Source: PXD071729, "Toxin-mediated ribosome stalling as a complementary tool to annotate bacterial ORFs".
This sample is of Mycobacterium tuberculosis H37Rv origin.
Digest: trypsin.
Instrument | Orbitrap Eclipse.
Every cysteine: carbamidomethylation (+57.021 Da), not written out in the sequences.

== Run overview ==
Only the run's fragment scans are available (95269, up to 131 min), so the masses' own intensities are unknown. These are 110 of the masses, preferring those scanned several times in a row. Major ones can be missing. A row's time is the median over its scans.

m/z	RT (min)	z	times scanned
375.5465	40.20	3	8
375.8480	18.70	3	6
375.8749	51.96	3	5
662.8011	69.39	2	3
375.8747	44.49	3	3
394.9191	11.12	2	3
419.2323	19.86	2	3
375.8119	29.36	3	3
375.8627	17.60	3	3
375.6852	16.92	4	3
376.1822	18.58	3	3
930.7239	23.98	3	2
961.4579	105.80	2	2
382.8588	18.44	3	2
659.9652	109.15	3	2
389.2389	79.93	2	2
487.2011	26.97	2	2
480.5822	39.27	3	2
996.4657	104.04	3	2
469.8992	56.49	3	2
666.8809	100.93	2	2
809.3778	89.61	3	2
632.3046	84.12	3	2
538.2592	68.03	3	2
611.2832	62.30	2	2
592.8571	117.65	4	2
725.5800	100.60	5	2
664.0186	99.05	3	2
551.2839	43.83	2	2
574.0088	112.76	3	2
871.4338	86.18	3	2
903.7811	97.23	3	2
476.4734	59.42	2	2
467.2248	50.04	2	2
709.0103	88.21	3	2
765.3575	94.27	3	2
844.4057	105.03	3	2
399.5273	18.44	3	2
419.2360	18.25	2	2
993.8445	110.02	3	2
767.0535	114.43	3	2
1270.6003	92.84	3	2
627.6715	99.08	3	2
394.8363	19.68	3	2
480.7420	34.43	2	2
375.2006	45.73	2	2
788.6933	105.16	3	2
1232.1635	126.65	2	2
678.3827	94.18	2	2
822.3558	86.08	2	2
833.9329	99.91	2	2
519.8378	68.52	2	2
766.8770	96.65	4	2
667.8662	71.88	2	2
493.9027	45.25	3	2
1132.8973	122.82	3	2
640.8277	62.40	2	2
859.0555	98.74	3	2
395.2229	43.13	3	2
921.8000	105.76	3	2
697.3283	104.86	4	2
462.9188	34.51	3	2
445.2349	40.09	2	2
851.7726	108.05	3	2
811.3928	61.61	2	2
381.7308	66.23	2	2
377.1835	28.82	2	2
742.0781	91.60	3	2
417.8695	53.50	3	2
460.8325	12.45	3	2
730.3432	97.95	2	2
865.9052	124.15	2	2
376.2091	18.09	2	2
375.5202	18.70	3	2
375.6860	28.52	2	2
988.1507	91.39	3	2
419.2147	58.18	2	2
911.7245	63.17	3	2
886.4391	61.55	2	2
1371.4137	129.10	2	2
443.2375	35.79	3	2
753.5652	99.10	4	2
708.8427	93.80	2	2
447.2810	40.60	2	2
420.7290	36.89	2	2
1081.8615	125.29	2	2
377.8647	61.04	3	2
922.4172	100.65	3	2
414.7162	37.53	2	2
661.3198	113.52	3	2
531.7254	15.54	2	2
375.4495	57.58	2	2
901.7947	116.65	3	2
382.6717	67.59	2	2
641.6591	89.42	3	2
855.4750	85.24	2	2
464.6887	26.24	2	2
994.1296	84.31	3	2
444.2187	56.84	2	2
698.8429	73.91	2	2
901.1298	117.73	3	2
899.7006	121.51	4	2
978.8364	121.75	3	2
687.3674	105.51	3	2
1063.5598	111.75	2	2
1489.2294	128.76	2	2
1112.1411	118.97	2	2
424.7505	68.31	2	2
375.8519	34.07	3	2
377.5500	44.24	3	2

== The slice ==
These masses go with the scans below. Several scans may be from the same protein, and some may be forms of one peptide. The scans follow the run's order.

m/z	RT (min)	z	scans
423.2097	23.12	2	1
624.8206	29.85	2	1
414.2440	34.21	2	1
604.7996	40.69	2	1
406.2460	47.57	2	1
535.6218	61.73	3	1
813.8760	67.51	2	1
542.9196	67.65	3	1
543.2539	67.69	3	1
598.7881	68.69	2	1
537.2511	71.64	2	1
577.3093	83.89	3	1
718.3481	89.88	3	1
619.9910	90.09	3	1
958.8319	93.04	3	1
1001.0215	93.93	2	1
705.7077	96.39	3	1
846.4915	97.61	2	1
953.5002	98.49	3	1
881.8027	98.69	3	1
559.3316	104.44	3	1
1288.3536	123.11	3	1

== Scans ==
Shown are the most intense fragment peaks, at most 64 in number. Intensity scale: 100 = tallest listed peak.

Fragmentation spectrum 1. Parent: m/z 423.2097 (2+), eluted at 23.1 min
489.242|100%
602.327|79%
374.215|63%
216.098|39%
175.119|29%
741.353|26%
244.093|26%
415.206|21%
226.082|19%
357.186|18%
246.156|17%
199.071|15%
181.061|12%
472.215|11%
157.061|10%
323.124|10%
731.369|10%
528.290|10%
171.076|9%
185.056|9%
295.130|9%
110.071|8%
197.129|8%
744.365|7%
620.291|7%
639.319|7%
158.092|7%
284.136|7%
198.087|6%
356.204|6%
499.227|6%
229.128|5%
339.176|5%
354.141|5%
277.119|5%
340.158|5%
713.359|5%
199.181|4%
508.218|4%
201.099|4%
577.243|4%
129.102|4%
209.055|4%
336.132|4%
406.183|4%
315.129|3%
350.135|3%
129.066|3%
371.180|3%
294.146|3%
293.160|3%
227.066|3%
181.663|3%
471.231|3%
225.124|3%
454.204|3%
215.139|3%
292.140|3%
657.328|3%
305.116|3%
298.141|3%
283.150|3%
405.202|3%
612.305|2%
Sequence: NEIDQAR
ID confidence: 99%
Protein: Probable acyl-CoA dehydrogenase FadE2 (fadE2, P96831)
Fragment ions:
- y1-17, 158.092
- y1, 175.119
- a2, 216.098
- b2-18, 226.082
- b2-17, 227.066
- y2-17, 229.128
- b2, 244.093
- y2, 246.156
- int(DQA), 315.129
- y3-18, 356.204
- y3-17, 357.186
- y3, 374.215
- y4-18, 471.231
- y4-17, 472.215
- y4, 489.242
- y5, 602.327
- y6-18, 713.359
- y6, 731.369

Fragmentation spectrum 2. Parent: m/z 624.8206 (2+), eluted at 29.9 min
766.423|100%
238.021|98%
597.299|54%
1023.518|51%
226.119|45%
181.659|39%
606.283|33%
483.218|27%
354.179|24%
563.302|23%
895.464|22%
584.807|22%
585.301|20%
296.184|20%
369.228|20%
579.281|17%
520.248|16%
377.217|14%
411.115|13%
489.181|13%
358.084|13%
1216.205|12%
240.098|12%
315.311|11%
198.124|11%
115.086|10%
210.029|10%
Sequence: PQQEPTAQPPR
ID confidence: 85%
Protein: Type II NADH:quinone oxidoreductase Ndh (ndh, P95160)
Fragment ions:
- a2, 198.124
- b2, 226.119
- b3, 354.179
- y3, 369.228
- b4, 483.218
- y7, 766.423
- y8, 895.464
- y9, 1023.518

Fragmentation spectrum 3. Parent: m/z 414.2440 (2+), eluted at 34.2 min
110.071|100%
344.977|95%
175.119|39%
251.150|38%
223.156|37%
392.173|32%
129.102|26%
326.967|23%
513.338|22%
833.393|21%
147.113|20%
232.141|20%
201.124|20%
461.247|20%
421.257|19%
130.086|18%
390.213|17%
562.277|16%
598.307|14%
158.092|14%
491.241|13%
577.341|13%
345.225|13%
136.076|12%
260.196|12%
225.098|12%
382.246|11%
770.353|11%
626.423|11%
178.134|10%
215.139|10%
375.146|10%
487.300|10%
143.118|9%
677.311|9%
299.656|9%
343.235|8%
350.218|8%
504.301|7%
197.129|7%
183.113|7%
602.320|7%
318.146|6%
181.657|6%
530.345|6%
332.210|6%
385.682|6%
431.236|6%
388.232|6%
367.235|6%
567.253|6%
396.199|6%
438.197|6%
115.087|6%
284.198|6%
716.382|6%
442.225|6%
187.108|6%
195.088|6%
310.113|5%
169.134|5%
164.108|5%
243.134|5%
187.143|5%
Sequence: HLVAM[+15.9949]IK
ID confidence: 99%
Protein: Probable acyl-CoA dehydrogenase FadE2 (fadE2, P96831)
Fragment ions:
- Imm-H, 110.071
- y1-18, 129.102
- y1-17, 130.086
- y1, 147.113
- a2, 223.156
- b2, 251.150
- y2, 260.196
- int(LVA), 284.198
- int(VAM[+15.9949]), 318.146
- b3-18, 332.210
- y3-64, 343.235
- b3, 350.218
- prec-64^2, 382.246
- b4, 421.257
- int(LVAM[+15.9949]), 431.236
- y4-17, 461.247
- y5-64, 513.338
- y5, 577.341
- y6-64, 626.423
Likely also present: LASHGVDAVCGR (3+, m/z 414.54): y1 175.119, y2 232.141, y3 392.173, y4 491.241, y5 562.277, y8 833.393

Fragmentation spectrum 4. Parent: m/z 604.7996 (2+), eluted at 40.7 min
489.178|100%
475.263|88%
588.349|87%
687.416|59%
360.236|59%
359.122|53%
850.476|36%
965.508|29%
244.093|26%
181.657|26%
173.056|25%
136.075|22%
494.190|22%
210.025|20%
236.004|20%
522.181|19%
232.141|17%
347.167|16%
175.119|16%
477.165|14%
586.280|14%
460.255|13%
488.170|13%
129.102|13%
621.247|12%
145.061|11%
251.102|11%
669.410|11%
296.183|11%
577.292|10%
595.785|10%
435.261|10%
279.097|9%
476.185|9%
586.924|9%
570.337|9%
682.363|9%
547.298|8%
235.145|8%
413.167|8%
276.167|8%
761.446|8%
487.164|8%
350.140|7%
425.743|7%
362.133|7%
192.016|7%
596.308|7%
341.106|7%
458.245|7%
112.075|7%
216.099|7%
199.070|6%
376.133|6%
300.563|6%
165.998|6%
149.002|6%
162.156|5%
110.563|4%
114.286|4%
Sequence: DGADYVIN[+0.9840]GRK
ID confidence: 99%
Protein: Probable acyl-CoA dehydrogenase FadE2 (fadE2, P96831)
Fragment ions:
- y1-18, 129.102
- Imm-Y, 136.075
- a2, 145.061
- b2, 173.056
- a3, 216.099
- b3, 244.093
- int(DY-28), 251.102
- int(DY), 279.097
- b4-18, 341.106
- b4, 359.122
- y3, 360.236
- y7^2, 425.743
- y4, 475.263
- a5, 494.190
- b5, 522.181
- y5, 588.349
- b6, 621.247
- y6, 687.416
- y7, 850.476
- y8, 965.508

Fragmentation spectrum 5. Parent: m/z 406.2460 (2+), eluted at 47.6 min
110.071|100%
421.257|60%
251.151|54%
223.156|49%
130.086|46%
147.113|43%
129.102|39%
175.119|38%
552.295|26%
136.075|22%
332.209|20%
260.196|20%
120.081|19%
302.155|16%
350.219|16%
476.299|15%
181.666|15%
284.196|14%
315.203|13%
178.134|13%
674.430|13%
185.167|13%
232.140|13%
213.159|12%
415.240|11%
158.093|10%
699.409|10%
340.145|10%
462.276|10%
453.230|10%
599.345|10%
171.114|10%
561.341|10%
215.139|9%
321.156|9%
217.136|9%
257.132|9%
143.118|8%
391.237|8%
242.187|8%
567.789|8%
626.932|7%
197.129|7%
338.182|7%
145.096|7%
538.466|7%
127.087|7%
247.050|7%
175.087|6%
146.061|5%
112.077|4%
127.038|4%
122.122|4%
Relative to scan 3, this peptide measures about 16.00 Da lighter. The peaks in common include scan 3's b2, b3, b4, y1 and y2. Shifted by that mass: that scan's y5 to 561.341.
Sequence: HLVAMIK
ID confidence: 99%
Protein: Probable acyl-CoA dehydrogenase FadE2 (fadE2, P96831)
Fragment ions:
- Imm-H, 110.071
- y1-18, 129.102
- y1-17, 130.086
- int(VA-28), 143.118
- y1, 147.113
- int(VA), 171.114
- int(LV-28), 185.167
- int(LV), 213.159
- a2, 223.156
- y2-18, 242.187
- b2, 251.151
- y2, 260.196
- int(LVA), 284.196
- int(VAM), 302.155
- b3-18, 332.209
- b3, 350.219
- y3, 391.237
- int(LVAM), 415.240
- b4, 421.257
- y4, 462.276
- b5, 552.295
- y5, 561.341
- y6, 674.430

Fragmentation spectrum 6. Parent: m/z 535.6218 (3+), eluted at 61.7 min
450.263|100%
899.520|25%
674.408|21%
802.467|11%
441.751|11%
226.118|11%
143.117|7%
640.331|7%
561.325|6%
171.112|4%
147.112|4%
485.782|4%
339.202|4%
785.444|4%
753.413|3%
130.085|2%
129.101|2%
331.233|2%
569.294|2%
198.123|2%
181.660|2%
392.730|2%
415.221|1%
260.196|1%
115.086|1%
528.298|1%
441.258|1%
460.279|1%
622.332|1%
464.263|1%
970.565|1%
Sequence: RGQLTITDQQAFAR
ID confidence: 60%
Protein: Type II NADH:quinone oxidoreductase Ndh (ndh, P95160), if the peptide is right
Fragment ions:
- y4, 464.263
- b7-17, 753.413
Likely also present: VAPQLTEAIK (2+, m/z 535.32): y1 147.112, b2 171.112, y2 260.196, y3 331.233, y4 460.279, y5 561.325, y6 674.408, y7 802.467, y8 899.520

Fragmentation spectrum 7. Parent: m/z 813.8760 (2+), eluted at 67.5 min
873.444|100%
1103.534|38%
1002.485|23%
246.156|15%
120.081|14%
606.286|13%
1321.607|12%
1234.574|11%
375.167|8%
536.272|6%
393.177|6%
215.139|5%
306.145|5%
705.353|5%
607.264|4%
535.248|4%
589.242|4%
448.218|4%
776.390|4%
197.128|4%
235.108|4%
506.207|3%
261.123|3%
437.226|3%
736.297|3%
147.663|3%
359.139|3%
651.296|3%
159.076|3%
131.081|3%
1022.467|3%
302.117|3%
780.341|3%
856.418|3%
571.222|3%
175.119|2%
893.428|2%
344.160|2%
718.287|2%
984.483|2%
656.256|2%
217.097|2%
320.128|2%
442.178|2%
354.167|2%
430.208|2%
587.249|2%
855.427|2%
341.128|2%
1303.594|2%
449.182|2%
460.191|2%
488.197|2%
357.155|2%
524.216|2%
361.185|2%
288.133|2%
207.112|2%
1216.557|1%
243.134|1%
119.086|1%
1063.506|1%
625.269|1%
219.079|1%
Sequence: SAFSMTEPAVASSDAR
ID confidence: 99%
Protein: Probable acyl-CoA dehydrogenase FadE2 (fadE2, P96831)
Fragment ions:
- Imm-F, 120.081
- a2, 131.081
- b2, 159.076
- y1, 175.119
- int(FS-28), 207.112
- int(FS-18), 217.097
- int(SM), 219.079
- int(FS), 235.108
- y2, 246.156
- b3-18, 288.133
- int(SMT-18), 302.117
- b3, 306.145
- int(SMT), 320.128
- y3-17, 344.160
- y3, 361.185
- b4-18, 375.167
- b4, 393.177
- y4-18, 430.208
- y9^2, 437.226
- y4, 448.218
- b5-18, 506.207
- b5, 524.216
- y5, 535.248
- y6, 606.286
- b6, 625.269
- y7, 705.353
- b7-18, 736.297
- y8, 776.390
- y9-18, 855.427
- y9-17, 856.418
- y9, 873.444
- y10-18, 984.483
- y10, 1002.485
- y11, 1103.534
- y12-18, 1216.557
- y12, 1234.574
- y13-18, 1303.594
- y13, 1321.607

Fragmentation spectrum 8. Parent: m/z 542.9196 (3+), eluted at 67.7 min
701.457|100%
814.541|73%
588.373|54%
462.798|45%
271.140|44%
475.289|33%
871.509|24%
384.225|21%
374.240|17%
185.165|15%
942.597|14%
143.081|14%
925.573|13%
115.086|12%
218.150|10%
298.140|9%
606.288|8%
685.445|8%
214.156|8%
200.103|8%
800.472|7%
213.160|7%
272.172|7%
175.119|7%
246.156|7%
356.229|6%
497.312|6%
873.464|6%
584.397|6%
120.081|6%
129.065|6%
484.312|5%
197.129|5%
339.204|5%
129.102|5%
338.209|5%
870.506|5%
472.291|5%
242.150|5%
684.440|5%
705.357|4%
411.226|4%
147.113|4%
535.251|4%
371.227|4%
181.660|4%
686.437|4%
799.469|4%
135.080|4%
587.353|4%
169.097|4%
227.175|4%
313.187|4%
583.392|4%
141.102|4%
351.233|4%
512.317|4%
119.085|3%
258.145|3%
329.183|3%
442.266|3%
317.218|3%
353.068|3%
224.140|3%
Same neutral mass as scan 7, in a different charge state and at about the same time. Recurring here: scan 7's y1, y2, y5, y6 and y7.
Sequence: SAFSMTEPAVASSDAR
ID confidence: 90%
Protein: Probable acyl-CoA dehydrogenase FadE2 (fadE2, P96831)
Fragment ions:
- Imm-F, 120.081
- y1, 175.119
- y2, 246.156
- y5, 535.251
- y6, 606.288
- y7, 705.357
Likely also present: AAQIILTGVAK (2+, m/z 542.84): b2 143.081, y1 147.113, y2 218.150, b3 271.140, y3 317.218, y4 374.240, b4 384.225, y5 475.289, b5 497.312, y6 588.373, y7 701.457, y8 814.541, y9 942.597

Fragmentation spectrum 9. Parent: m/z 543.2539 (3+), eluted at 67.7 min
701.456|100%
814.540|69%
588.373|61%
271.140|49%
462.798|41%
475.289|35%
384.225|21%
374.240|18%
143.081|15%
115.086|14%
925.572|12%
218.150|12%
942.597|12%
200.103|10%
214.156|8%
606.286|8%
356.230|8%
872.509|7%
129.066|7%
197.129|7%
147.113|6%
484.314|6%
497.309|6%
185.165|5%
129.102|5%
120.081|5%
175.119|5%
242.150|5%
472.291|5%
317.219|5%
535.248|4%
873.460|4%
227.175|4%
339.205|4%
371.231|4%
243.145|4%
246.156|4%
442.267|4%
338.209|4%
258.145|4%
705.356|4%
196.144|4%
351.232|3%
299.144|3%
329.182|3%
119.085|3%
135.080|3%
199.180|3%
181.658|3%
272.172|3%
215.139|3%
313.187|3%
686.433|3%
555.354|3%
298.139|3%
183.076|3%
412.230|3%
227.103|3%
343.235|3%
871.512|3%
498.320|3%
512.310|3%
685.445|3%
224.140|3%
Sequence: SAFSMTEPAVASSDAR picked at isotope +1
ID confidence: 45%
Protein: Probable acyl-CoA dehydrogenase FadE2 (fadE2, P96831), if the peptide is right
Fragment ions:
- Imm-F, 120.081
- y1, 175.119
- y2, 246.156
- y5, 535.248
- y6, 606.286
- y7, 705.356

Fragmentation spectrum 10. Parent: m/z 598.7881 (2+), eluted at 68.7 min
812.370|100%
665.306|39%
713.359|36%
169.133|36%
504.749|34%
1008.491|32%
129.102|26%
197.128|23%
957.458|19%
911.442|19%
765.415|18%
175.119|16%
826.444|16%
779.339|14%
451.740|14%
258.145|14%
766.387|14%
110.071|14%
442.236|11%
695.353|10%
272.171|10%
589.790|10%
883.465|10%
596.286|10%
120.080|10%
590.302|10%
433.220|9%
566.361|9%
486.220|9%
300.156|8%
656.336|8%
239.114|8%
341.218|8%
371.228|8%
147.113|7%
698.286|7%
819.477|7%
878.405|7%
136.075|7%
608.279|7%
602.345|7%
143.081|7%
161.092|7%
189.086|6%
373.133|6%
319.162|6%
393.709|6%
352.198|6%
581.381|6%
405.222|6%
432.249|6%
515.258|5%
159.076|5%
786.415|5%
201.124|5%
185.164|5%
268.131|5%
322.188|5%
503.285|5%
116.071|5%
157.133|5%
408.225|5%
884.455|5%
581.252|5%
Sequence: STPVFGW[+3.9949]QDR
ID confidence: 85%
Protein: Probable acyl-CoA dehydrogenase FadE2 (fadE2, P96831)
Fragment ions:
- Imm-F, 120.080
- a2, 161.092
- y1, 175.119
- b2, 189.086
- a3, 258.145
- b3-18, 268.131
- y8^2, 504.749
- prec-18^2, 589.790
- y4, 608.279
- y5, 665.306
- y6, 812.370
- y7, 911.442
- y8, 1008.491

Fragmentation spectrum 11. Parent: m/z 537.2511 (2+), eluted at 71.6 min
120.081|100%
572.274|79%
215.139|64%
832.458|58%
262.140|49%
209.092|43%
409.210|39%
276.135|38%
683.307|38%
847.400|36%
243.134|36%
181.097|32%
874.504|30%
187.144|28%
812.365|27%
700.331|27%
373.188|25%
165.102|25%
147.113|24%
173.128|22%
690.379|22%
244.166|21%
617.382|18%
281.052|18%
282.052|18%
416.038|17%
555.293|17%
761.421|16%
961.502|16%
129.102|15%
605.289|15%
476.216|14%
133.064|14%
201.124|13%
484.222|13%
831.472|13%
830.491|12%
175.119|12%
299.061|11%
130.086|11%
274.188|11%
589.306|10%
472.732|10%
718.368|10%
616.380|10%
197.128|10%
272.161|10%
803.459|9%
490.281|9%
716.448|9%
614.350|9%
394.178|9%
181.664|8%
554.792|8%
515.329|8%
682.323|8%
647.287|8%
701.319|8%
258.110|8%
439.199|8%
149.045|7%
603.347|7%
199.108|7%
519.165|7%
Sequence: EPFQYFDK
ID confidence: 99%
Protein: Type II NADH:quinone oxidoreductase Ndh (ndh, P95160)
Fragment ions:
- Imm-F, 120.081
- y1-18, 129.102
- y1-17, 130.086
- y1, 147.113
- a2, 199.108
- b2-18, 209.092
- y2, 262.140
- int(PFQ), 373.188
- y3, 409.210
- int(FQY), 439.199
- y7^2, 472.732
- b4-18, 484.222
- y4, 572.274
- b5-18, 647.287
- y5-18, 682.323
- y5-17, 683.307
- y5, 700.331
- b6, 812.365
- y6, 847.400
Likely also present: SLALSEVTVR (2+, m/z 537.81): y1 175.119, b2 201.124, b3 272.161, y2 274.188, y5 603.347, y6 690.379, y7 803.459, y8 874.504

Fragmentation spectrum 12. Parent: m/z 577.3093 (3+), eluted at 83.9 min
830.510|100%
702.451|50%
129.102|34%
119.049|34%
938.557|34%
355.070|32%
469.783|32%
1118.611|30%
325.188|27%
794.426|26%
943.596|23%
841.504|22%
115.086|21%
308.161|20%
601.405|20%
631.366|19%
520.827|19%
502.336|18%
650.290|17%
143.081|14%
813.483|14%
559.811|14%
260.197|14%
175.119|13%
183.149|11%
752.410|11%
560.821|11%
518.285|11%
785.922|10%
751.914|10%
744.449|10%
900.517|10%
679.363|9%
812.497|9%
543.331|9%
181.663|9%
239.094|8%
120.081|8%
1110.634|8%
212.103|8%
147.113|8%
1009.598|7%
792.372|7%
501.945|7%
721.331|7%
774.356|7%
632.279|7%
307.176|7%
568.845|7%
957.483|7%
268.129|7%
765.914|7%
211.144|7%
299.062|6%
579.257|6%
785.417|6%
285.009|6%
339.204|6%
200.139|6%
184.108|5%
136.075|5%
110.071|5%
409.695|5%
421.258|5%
Sequence: AAGPADHTAPPIIEELK
ID confidence: 99%
Protein: Probable acyl-CoA dehydrogenase FadE2 (fadE2, P96831)
Fragment ions:
- Imm-H, 110.071
- a2, 115.086
- y1-18, 129.102
- b2, 143.081
- y1, 147.113
- y2, 260.197
- y5-18^2, 307.176
- y7^2, 421.258
- y8^2, 469.783
- y4, 518.285
- y5, 631.366
- int(PPIIEE), 679.363
- b8, 721.331
- y6, 744.449
- y14^2, 765.914
- b9-18, 774.356
- y15-18^2, 785.417
- y15-17^2, 785.922
- b9, 792.372
- y15^2, 794.426
- y7, 841.504
- y8, 938.557
- y9, 1009.598
- y10, 1110.634
Likely also present: NPIQTVTLLR (2+, m/z 577.85): y1 175.119, b2 212.103, b3 325.188, y4 502.336, y5 601.405, y6 702.451, y7 830.510, y8 943.596

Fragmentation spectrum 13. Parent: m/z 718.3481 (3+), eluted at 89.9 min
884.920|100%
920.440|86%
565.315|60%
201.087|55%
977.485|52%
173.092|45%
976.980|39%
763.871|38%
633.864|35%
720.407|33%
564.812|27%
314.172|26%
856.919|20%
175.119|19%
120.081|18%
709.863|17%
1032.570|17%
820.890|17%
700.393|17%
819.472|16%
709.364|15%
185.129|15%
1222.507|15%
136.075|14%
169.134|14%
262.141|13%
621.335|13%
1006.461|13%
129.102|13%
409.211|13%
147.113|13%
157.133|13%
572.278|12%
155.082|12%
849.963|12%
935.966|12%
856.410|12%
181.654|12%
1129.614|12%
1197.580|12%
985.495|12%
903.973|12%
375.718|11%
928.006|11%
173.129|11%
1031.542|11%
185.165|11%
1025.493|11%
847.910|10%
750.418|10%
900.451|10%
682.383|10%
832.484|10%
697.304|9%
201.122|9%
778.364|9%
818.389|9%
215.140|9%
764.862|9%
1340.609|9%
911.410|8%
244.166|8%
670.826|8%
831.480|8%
Against scan 11, this peptide measures about 1079.53 Da heavier. The peaks in common include that scan's y1, y2, y3 and y4.
Sequence: AELAGANPAEREPFQYFDK
ID confidence: 99%
Protein: Type II NADH:quinone oxidoreductase Ndh (ndh, P95160)
Fragment ions:
- Imm-F, 120.081
- y1-18, 129.102
- Imm-Y, 136.075
- y1, 147.113
- int(LA-28), 157.133
- a2, 173.092
- int(LA), 185.129
- b2, 201.087
- y2, 262.141
- b3, 314.172
- y3, 409.211
- y4, 572.278
- y10-18^2, 670.826
- y12^2, 763.871
- y13^2, 820.890
- y14^2, 856.410
- y14^2 isotope, 856.919
- y15^2, 884.920
- y16^2, 920.440
- y17^2, 976.980
- y17^2 isotope, 977.485

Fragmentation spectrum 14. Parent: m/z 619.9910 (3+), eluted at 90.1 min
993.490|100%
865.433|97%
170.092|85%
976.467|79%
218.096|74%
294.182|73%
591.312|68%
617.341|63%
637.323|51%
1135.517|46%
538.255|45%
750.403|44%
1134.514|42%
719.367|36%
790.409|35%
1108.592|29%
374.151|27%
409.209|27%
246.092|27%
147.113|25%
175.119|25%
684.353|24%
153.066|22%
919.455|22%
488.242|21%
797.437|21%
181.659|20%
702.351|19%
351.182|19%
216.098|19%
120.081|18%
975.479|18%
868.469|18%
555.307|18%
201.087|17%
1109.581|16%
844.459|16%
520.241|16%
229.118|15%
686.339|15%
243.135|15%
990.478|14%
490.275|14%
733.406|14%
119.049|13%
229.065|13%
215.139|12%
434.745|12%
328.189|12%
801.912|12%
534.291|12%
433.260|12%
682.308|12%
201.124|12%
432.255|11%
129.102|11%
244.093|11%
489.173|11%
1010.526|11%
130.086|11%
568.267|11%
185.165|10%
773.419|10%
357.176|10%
Sequence: LEQLAELAAEAQGSAASAK
ID confidence: 99%
Protein: Type II NADH:quinone oxidoreductase Ndh (ndh, P95160)
Fragment ions:
- y1-18, 129.102
- y1-17, 130.086
- y1, 147.113
- y2-17, 201.124
- a2, 215.139
- int(GSA), 216.098
- b2, 243.135
- y8-18^2, 351.182
- y6, 534.291
- b5, 555.307
- y7, 591.312
- b6, 684.353
- y8-17, 702.351
- y8, 719.367
- y9, 790.409
- b7, 797.437
- b8, 868.469
- y10, 919.455
- y11, 990.478
Likely also present: NMQDLVEDFK (2+, m/z 619.79): b2 246.092, y2 294.182, b3 374.151, y3 409.209, b4 489.173, y6 750.403, y7 865.433, y8 993.490

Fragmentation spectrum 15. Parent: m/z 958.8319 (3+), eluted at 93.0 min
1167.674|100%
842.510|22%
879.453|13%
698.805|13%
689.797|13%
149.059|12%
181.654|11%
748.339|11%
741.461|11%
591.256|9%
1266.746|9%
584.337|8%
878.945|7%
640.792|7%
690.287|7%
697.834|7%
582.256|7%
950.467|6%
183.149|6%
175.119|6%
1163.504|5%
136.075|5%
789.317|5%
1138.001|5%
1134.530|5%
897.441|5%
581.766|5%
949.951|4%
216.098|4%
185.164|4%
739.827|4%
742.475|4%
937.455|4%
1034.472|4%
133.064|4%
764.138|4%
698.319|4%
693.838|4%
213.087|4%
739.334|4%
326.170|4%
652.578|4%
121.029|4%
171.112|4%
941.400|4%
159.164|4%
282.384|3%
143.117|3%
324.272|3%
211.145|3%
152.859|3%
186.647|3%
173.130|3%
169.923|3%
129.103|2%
Sequence: TNPDAAAHQQQSM[+15.9949]VLVPIDTPGVTIVR
ID confidence: 90%
Protein: Probable acyl-CoA dehydrogenase FadE2 (fadE2, P96831)
Fragment ions:
- y1, 175.119
- int(PI-28), 183.149
- int(PI), 211.145
- int(PD), 213.087
- b2, 216.098
- int(PID), 326.170
- b11^2, 581.766
- y11^2, 584.337
- b13-18^2, 689.797
- b13-17^2, 690.287
- b13^2, 698.805
- b14-18^2, 739.334
- b14-17^2, 739.827
- y7, 741.461
- b14^2, 748.339
- y8, 842.510
- b18-18^2, 950.467
- b10, 1034.472
- y11, 1167.674
- y12, 1266.746

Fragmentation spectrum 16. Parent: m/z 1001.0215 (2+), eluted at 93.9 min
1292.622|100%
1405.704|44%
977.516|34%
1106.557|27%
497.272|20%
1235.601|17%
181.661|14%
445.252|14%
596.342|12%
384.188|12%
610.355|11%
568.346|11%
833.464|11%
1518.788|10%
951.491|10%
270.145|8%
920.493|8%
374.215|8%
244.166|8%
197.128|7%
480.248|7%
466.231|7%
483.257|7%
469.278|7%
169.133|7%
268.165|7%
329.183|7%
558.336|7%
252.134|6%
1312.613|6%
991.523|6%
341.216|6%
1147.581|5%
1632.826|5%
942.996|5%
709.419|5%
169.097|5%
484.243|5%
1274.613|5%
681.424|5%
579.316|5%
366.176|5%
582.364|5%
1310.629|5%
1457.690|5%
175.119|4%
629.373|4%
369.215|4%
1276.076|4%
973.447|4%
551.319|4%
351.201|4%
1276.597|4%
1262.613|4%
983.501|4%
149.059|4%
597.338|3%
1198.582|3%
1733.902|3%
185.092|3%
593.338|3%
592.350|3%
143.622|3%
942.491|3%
Sequence: VPATNLLGEEGSGFAIAQAR
ID confidence: 99%
Protein: Probable acyl-CoA dehydrogenase FadE2 (fadE2, P96831)
Fragment ions:
- int(PA), 169.097
- a2, 169.133
- y1, 175.119
- b2, 197.128
- int(PAT-18), 252.134
- b3, 268.165
- int(PAT), 270.145
- int(TNL), 329.183
- a4, 341.216
- b4-18, 351.201
- b4, 369.215
- y3, 374.215
- int(PATN), 384.188
- y4, 445.252
- b5-17, 466.231
- b5, 483.257
- int(PATNL), 497.272
- y5, 558.336
- a6, 568.346
- b6-17, 579.316
- b6, 596.342
- int(PATNLL), 610.355
- y6, 629.373
- b7, 709.419
- y8, 833.464
- y9, 920.493
- y19-18^2, 942.491
- y19-18^2 isotope, 942.996
- y19^2, 951.491
- y10, 977.516
- y11, 1106.557
- y12, 1235.601
- y13-18, 1274.613
- y13, 1292.622
- y14, 1405.704
- y15, 1518.788
- y16, 1632.826

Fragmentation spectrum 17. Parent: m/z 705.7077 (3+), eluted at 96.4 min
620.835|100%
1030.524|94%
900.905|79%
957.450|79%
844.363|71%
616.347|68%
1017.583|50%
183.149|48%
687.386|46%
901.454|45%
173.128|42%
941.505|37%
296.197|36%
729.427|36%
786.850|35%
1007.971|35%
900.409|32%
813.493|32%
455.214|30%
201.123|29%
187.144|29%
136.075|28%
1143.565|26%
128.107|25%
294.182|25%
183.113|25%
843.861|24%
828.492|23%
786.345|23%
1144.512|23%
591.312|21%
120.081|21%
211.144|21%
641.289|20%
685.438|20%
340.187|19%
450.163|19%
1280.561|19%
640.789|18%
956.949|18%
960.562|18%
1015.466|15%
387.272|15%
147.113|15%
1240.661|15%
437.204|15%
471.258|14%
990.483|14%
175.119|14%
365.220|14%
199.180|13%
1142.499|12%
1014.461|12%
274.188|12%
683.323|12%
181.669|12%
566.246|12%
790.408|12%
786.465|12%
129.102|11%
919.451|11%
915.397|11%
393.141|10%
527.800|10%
Against scan 14, the neutral mass is about 257.15 Da heavier. The peaks in common include that scan's y1, y7, y9, y10 and y11. Shifted by that mass: that scan's b6 to 941.505 (b8 here).
Sequence: TRLEQLAELAAEAQGSAASAK
ID confidence: 90%
Protein: Type II NADH:quinone oxidoreductase Ndh (ndh, P95160)
Fragment ions:
- y1-18, 129.102
- y1, 147.113
- y2-17, 201.123
- b8^2, 471.258
- b9^2, 527.800
- y7, 591.312
- y9, 790.408
- y10, 919.451
- b8, 941.505
- y11, 990.483
Likely also present: GLPIEDVAPAGMLK (2+, m/z 705.89): y6 616.347, y7 687.386, y10 1030.524, y12 1240.661

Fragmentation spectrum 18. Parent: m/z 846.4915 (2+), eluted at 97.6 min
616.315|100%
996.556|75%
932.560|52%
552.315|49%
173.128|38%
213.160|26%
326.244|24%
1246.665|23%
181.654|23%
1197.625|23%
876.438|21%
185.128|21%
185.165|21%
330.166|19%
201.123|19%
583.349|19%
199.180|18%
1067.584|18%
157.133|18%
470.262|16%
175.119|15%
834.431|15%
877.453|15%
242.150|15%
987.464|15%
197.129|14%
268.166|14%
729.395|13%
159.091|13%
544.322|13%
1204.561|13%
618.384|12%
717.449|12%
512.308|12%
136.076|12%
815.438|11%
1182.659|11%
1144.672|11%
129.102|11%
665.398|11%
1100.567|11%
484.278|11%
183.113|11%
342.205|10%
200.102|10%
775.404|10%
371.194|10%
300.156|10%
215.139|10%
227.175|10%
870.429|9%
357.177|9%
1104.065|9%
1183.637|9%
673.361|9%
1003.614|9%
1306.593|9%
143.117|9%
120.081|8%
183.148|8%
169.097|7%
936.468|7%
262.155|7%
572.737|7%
Sequence: VILLDAAPAVLPPM[+15.9949]GAK
ID confidence: 90%
Protein: Type II NADH:quinone oxidoreductase Ndh (ndh, P95160)
Fragment ions:
- y1-18, 129.102
- a2, 185.165
- y2-17, 201.123
- b2, 213.160
- int(PAV), 268.166
- int(LDA), 300.156
- b3, 326.244
- int(LLD), 342.205
- int(LDAA), 371.194
- y6-64, 552.315
- y6, 616.315
- y7-64, 665.398
- y7, 729.395
- y10-64, 932.560
- y10, 996.556
- y11, 1067.584

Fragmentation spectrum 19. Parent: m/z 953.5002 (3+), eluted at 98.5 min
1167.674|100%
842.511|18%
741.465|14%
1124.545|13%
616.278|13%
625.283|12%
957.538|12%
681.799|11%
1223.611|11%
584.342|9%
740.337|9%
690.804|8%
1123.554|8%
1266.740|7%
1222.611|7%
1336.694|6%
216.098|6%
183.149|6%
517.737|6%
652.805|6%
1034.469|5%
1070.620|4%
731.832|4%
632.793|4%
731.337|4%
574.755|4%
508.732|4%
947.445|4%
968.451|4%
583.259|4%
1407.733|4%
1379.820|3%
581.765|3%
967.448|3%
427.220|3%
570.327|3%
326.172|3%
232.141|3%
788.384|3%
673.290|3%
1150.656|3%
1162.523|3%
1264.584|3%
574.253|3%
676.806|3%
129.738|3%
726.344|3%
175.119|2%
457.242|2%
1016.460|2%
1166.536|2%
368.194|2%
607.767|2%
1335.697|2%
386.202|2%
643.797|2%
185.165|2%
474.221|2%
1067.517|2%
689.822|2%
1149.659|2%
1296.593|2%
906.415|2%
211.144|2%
Relative to scan 15, the neutral mass is about 16.00 Da lighter. Shared peaks include that scan's b10, b11^2, y1, y7, y8, y11, y11^2 and y12. Shifted by that mass, divided by the ion's charge: scan 15's b13^2 to 690.804, b14^2 to 740.337.
Sequence: TNPDAAAHQQQSMVLVPIDTPGVTIVR
ID confidence: 99%
Protein: Probable acyl-CoA dehydrogenase FadE2 (fadE2, P96831)
Fragment ions:
- y1, 175.119
- int(PI-28), 183.149
- int(PI), 211.144
- b2, 216.098
- int(PID), 326.172
- int(PIDT), 427.220
- b10-18^2, 508.732
- b10^2, 517.737
- b11^2, 581.765
- y11^2, 584.342
- b12-18^2, 616.278
- b12^2, 625.283
- b13-18^2, 681.799
- b13^2, 690.804
- b14-18^2, 731.337
- b14-17^2, 731.832
- b14^2, 740.337
- y7, 741.465
- y8, 842.511
- b9, 906.415
- y9, 957.538
- b10-18, 1016.460
- b10, 1034.469
- y10, 1070.620
- y11-18, 1149.659
- y11-17, 1150.656
- b11, 1162.523
- y11, 1167.674
- y12, 1266.740
- y13, 1379.820
Likely also present: IAGGSLAIVGVTYQLDDGR (2+, m/z 953.01): y2 232.141, b5 386.202, b7 570.327, y8 967.448, y11 1222.611, y12 1335.697

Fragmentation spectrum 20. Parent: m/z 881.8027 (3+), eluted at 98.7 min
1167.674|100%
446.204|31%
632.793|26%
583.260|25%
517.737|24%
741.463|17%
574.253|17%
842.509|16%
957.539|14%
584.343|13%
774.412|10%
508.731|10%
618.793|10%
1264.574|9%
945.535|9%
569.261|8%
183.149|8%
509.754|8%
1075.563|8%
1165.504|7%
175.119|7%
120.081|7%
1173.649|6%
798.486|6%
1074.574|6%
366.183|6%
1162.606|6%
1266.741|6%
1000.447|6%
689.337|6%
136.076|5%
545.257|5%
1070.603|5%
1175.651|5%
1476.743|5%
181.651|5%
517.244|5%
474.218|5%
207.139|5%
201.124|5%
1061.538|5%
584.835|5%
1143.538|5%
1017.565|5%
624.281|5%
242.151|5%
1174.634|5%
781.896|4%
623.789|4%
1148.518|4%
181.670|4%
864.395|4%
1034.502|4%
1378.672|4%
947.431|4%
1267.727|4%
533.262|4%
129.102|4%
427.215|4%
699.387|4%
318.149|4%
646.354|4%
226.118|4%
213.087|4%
Against scan 19, this peptide measures about 215.09 Da lighter. Shared peaks include scan 19's y1, y7, y8, y9, y11, y11^2 and y12. Shifted by that mass, divided by the ion's charge: that scan's b11 to 947.431 (b9 here), b11^2 to 474.218 (b9^2 here), b12^2 to 517.737 (b10^2 here), b13^2 to 583.260 (b11^2 here), b14^2 to 632.793 (b12^2 here).
Sequence: PDAAAHQQQSMVLVPIDTPGVTIVR
ID confidence: 99%
Protein: Probable acyl-CoA dehydrogenase FadE2 (fadE2, P96831)
Fragment ions:
- y1, 175.119
- int(VT), 201.124
- b2, 213.087
- int(SMV), 318.149
- int(PIDT), 427.215
- int(QSMV), 446.204
- b9^2, 474.218
- b10-18^2, 508.731
- b10^2, 517.737
- b11-18^2, 574.253
- b11^2, 583.260
- y11^2, 584.343
- b12-18^2, 623.789
- b12-17^2, 624.281
- b12^2, 632.793
- b13^2, 689.337
- y7, 741.463
- y8, 842.509
- b9, 947.431
- y9, 957.539
- b11, 1165.504
- y11, 1167.674
- b12, 1264.574
- y12, 1266.741
- b14, 1476.743

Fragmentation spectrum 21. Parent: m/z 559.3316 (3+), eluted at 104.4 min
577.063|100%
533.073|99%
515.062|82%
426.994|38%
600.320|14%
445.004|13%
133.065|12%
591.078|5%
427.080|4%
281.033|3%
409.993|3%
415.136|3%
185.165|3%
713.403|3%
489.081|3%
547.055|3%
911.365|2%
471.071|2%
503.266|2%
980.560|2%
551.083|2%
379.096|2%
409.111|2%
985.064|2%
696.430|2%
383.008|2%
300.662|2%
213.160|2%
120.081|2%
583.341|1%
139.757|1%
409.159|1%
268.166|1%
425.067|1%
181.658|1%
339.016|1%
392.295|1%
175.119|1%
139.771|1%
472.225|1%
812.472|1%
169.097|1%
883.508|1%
Relative to scan 18, this peptide measures about 16.00 Da lighter. Shared peaks include that scan's b2. Moved by the same mass: scan 18's y6 to 600.320, y7 to 713.403, y10 to 980.560.
Sequence: VILLDAAPAVLPPMGAK
ID confidence: 90%
Protein: Type II NADH:quinone oxidoreductase Ndh (ndh, P95160)
Fragment ions:
- a2, 185.165
- b2, 213.160
- y6^2, 300.662
- y5, 503.266
- y6, 600.320
- b7, 696.430
- y7, 713.403
- y8, 812.472
- y9, 883.508
- y10, 980.560

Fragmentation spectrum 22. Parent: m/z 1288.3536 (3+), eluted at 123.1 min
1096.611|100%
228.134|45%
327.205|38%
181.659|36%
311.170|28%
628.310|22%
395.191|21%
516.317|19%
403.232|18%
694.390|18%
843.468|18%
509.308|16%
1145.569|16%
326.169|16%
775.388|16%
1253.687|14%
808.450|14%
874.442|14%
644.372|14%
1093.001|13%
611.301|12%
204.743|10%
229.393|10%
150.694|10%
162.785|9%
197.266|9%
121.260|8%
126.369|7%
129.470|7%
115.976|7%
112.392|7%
Sequence: VQVLPDLSIPGYPNVFVVGDMAAVEGVPGVAQGAIQGAK
ID confidence: 60%
Protein: Type II NADH:quinone oxidoreductase Ndh (ndh, P95160), if the peptide is right
Fragment ions:
- b2, 228.134
- int(PNV), 311.170
- int(LPD), 326.169
- b3, 327.205
- y4, 403.232
- y5, 516.317
- int(PGYPNV), 628.310
- y7, 644.372
- y9, 843.468
- y12, 1096.611

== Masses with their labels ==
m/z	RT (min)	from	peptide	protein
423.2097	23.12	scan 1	NEIDQAR	fadE2
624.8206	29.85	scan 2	PQQEPTAQPPR	ndh
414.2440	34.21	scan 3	HLVAM[+15.9949]IK	fadE2
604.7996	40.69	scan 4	DGADYVIN[+0.9840]GRK	fadE2
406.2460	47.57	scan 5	HLVAMIK	fadE2
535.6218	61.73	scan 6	RGQLTITDQQAFAR (uncertain)	ndh, if the peptide is right
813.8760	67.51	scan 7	SAFSMTEPAVASSDAR	fadE2
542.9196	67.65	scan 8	SAFSMTEPAVASSDAR	fadE2
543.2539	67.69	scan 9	SAFSMTEPAVASSDAR picked at isotope +1 (only a guess)	fadE2, if the peptide is right
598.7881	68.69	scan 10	STPVFGW[+3.9949]QDR	fadE2
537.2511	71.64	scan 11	EPFQYFDK	ndh
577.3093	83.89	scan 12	AAGPADHTAPPIIEELK	fadE2
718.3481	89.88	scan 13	AELAGANPAEREPFQYFDK	ndh
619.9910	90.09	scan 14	LEQLAELAAEAQGSAASAK	ndh
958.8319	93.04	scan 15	TNPDAAAHQQQSM[+15.9949]VLVPIDTPGVTIVR	fadE2
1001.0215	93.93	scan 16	VPATNLLGEEGSGFAIAQAR	fadE2
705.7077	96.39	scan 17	TRLEQLAELAAEAQGSAASAK	ndh
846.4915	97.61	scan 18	VILLDAAPAVLPPM[+15.9949]GAK	ndh
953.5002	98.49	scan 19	TNPDAAAHQQQSMVLVPIDTPGVTIVR	fadE2
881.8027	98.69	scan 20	PDAAAHQQQSMVLVPIDTPGVTIVR	fadE2
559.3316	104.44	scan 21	VILLDAAPAVLPPMGAK	ndh
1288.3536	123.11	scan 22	VQVLPDLSIPGYPNVFVVGDMAAVEGVPGVAQGAIQGAK (uncertain)	ndh, if the peptide is right

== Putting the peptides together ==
- Scans 1, 3, 4, 5, 7, 8, 10, 12, 15, 16, 19 and 20: 9 peptides of Probable acyl-CoA dehydrogenase FadE2 (fadE2, P96831). These scans cover residues 37-53, 131-146, 155-165, 185-221, 234-253, 305-311 and 331-337 of its 407 residues. Scan 9 may belong here too.
- Scans 2, 11, 13, 14, 17, 18 and 21: 6 peptides of Type II NADH:quinone oxidoreductase Ndh (ndh, P95160). These scans cover residues 3-13, 211-227, 349-367 and 440-460 of its 463 residues. Scans 6 and 22 may belong here too.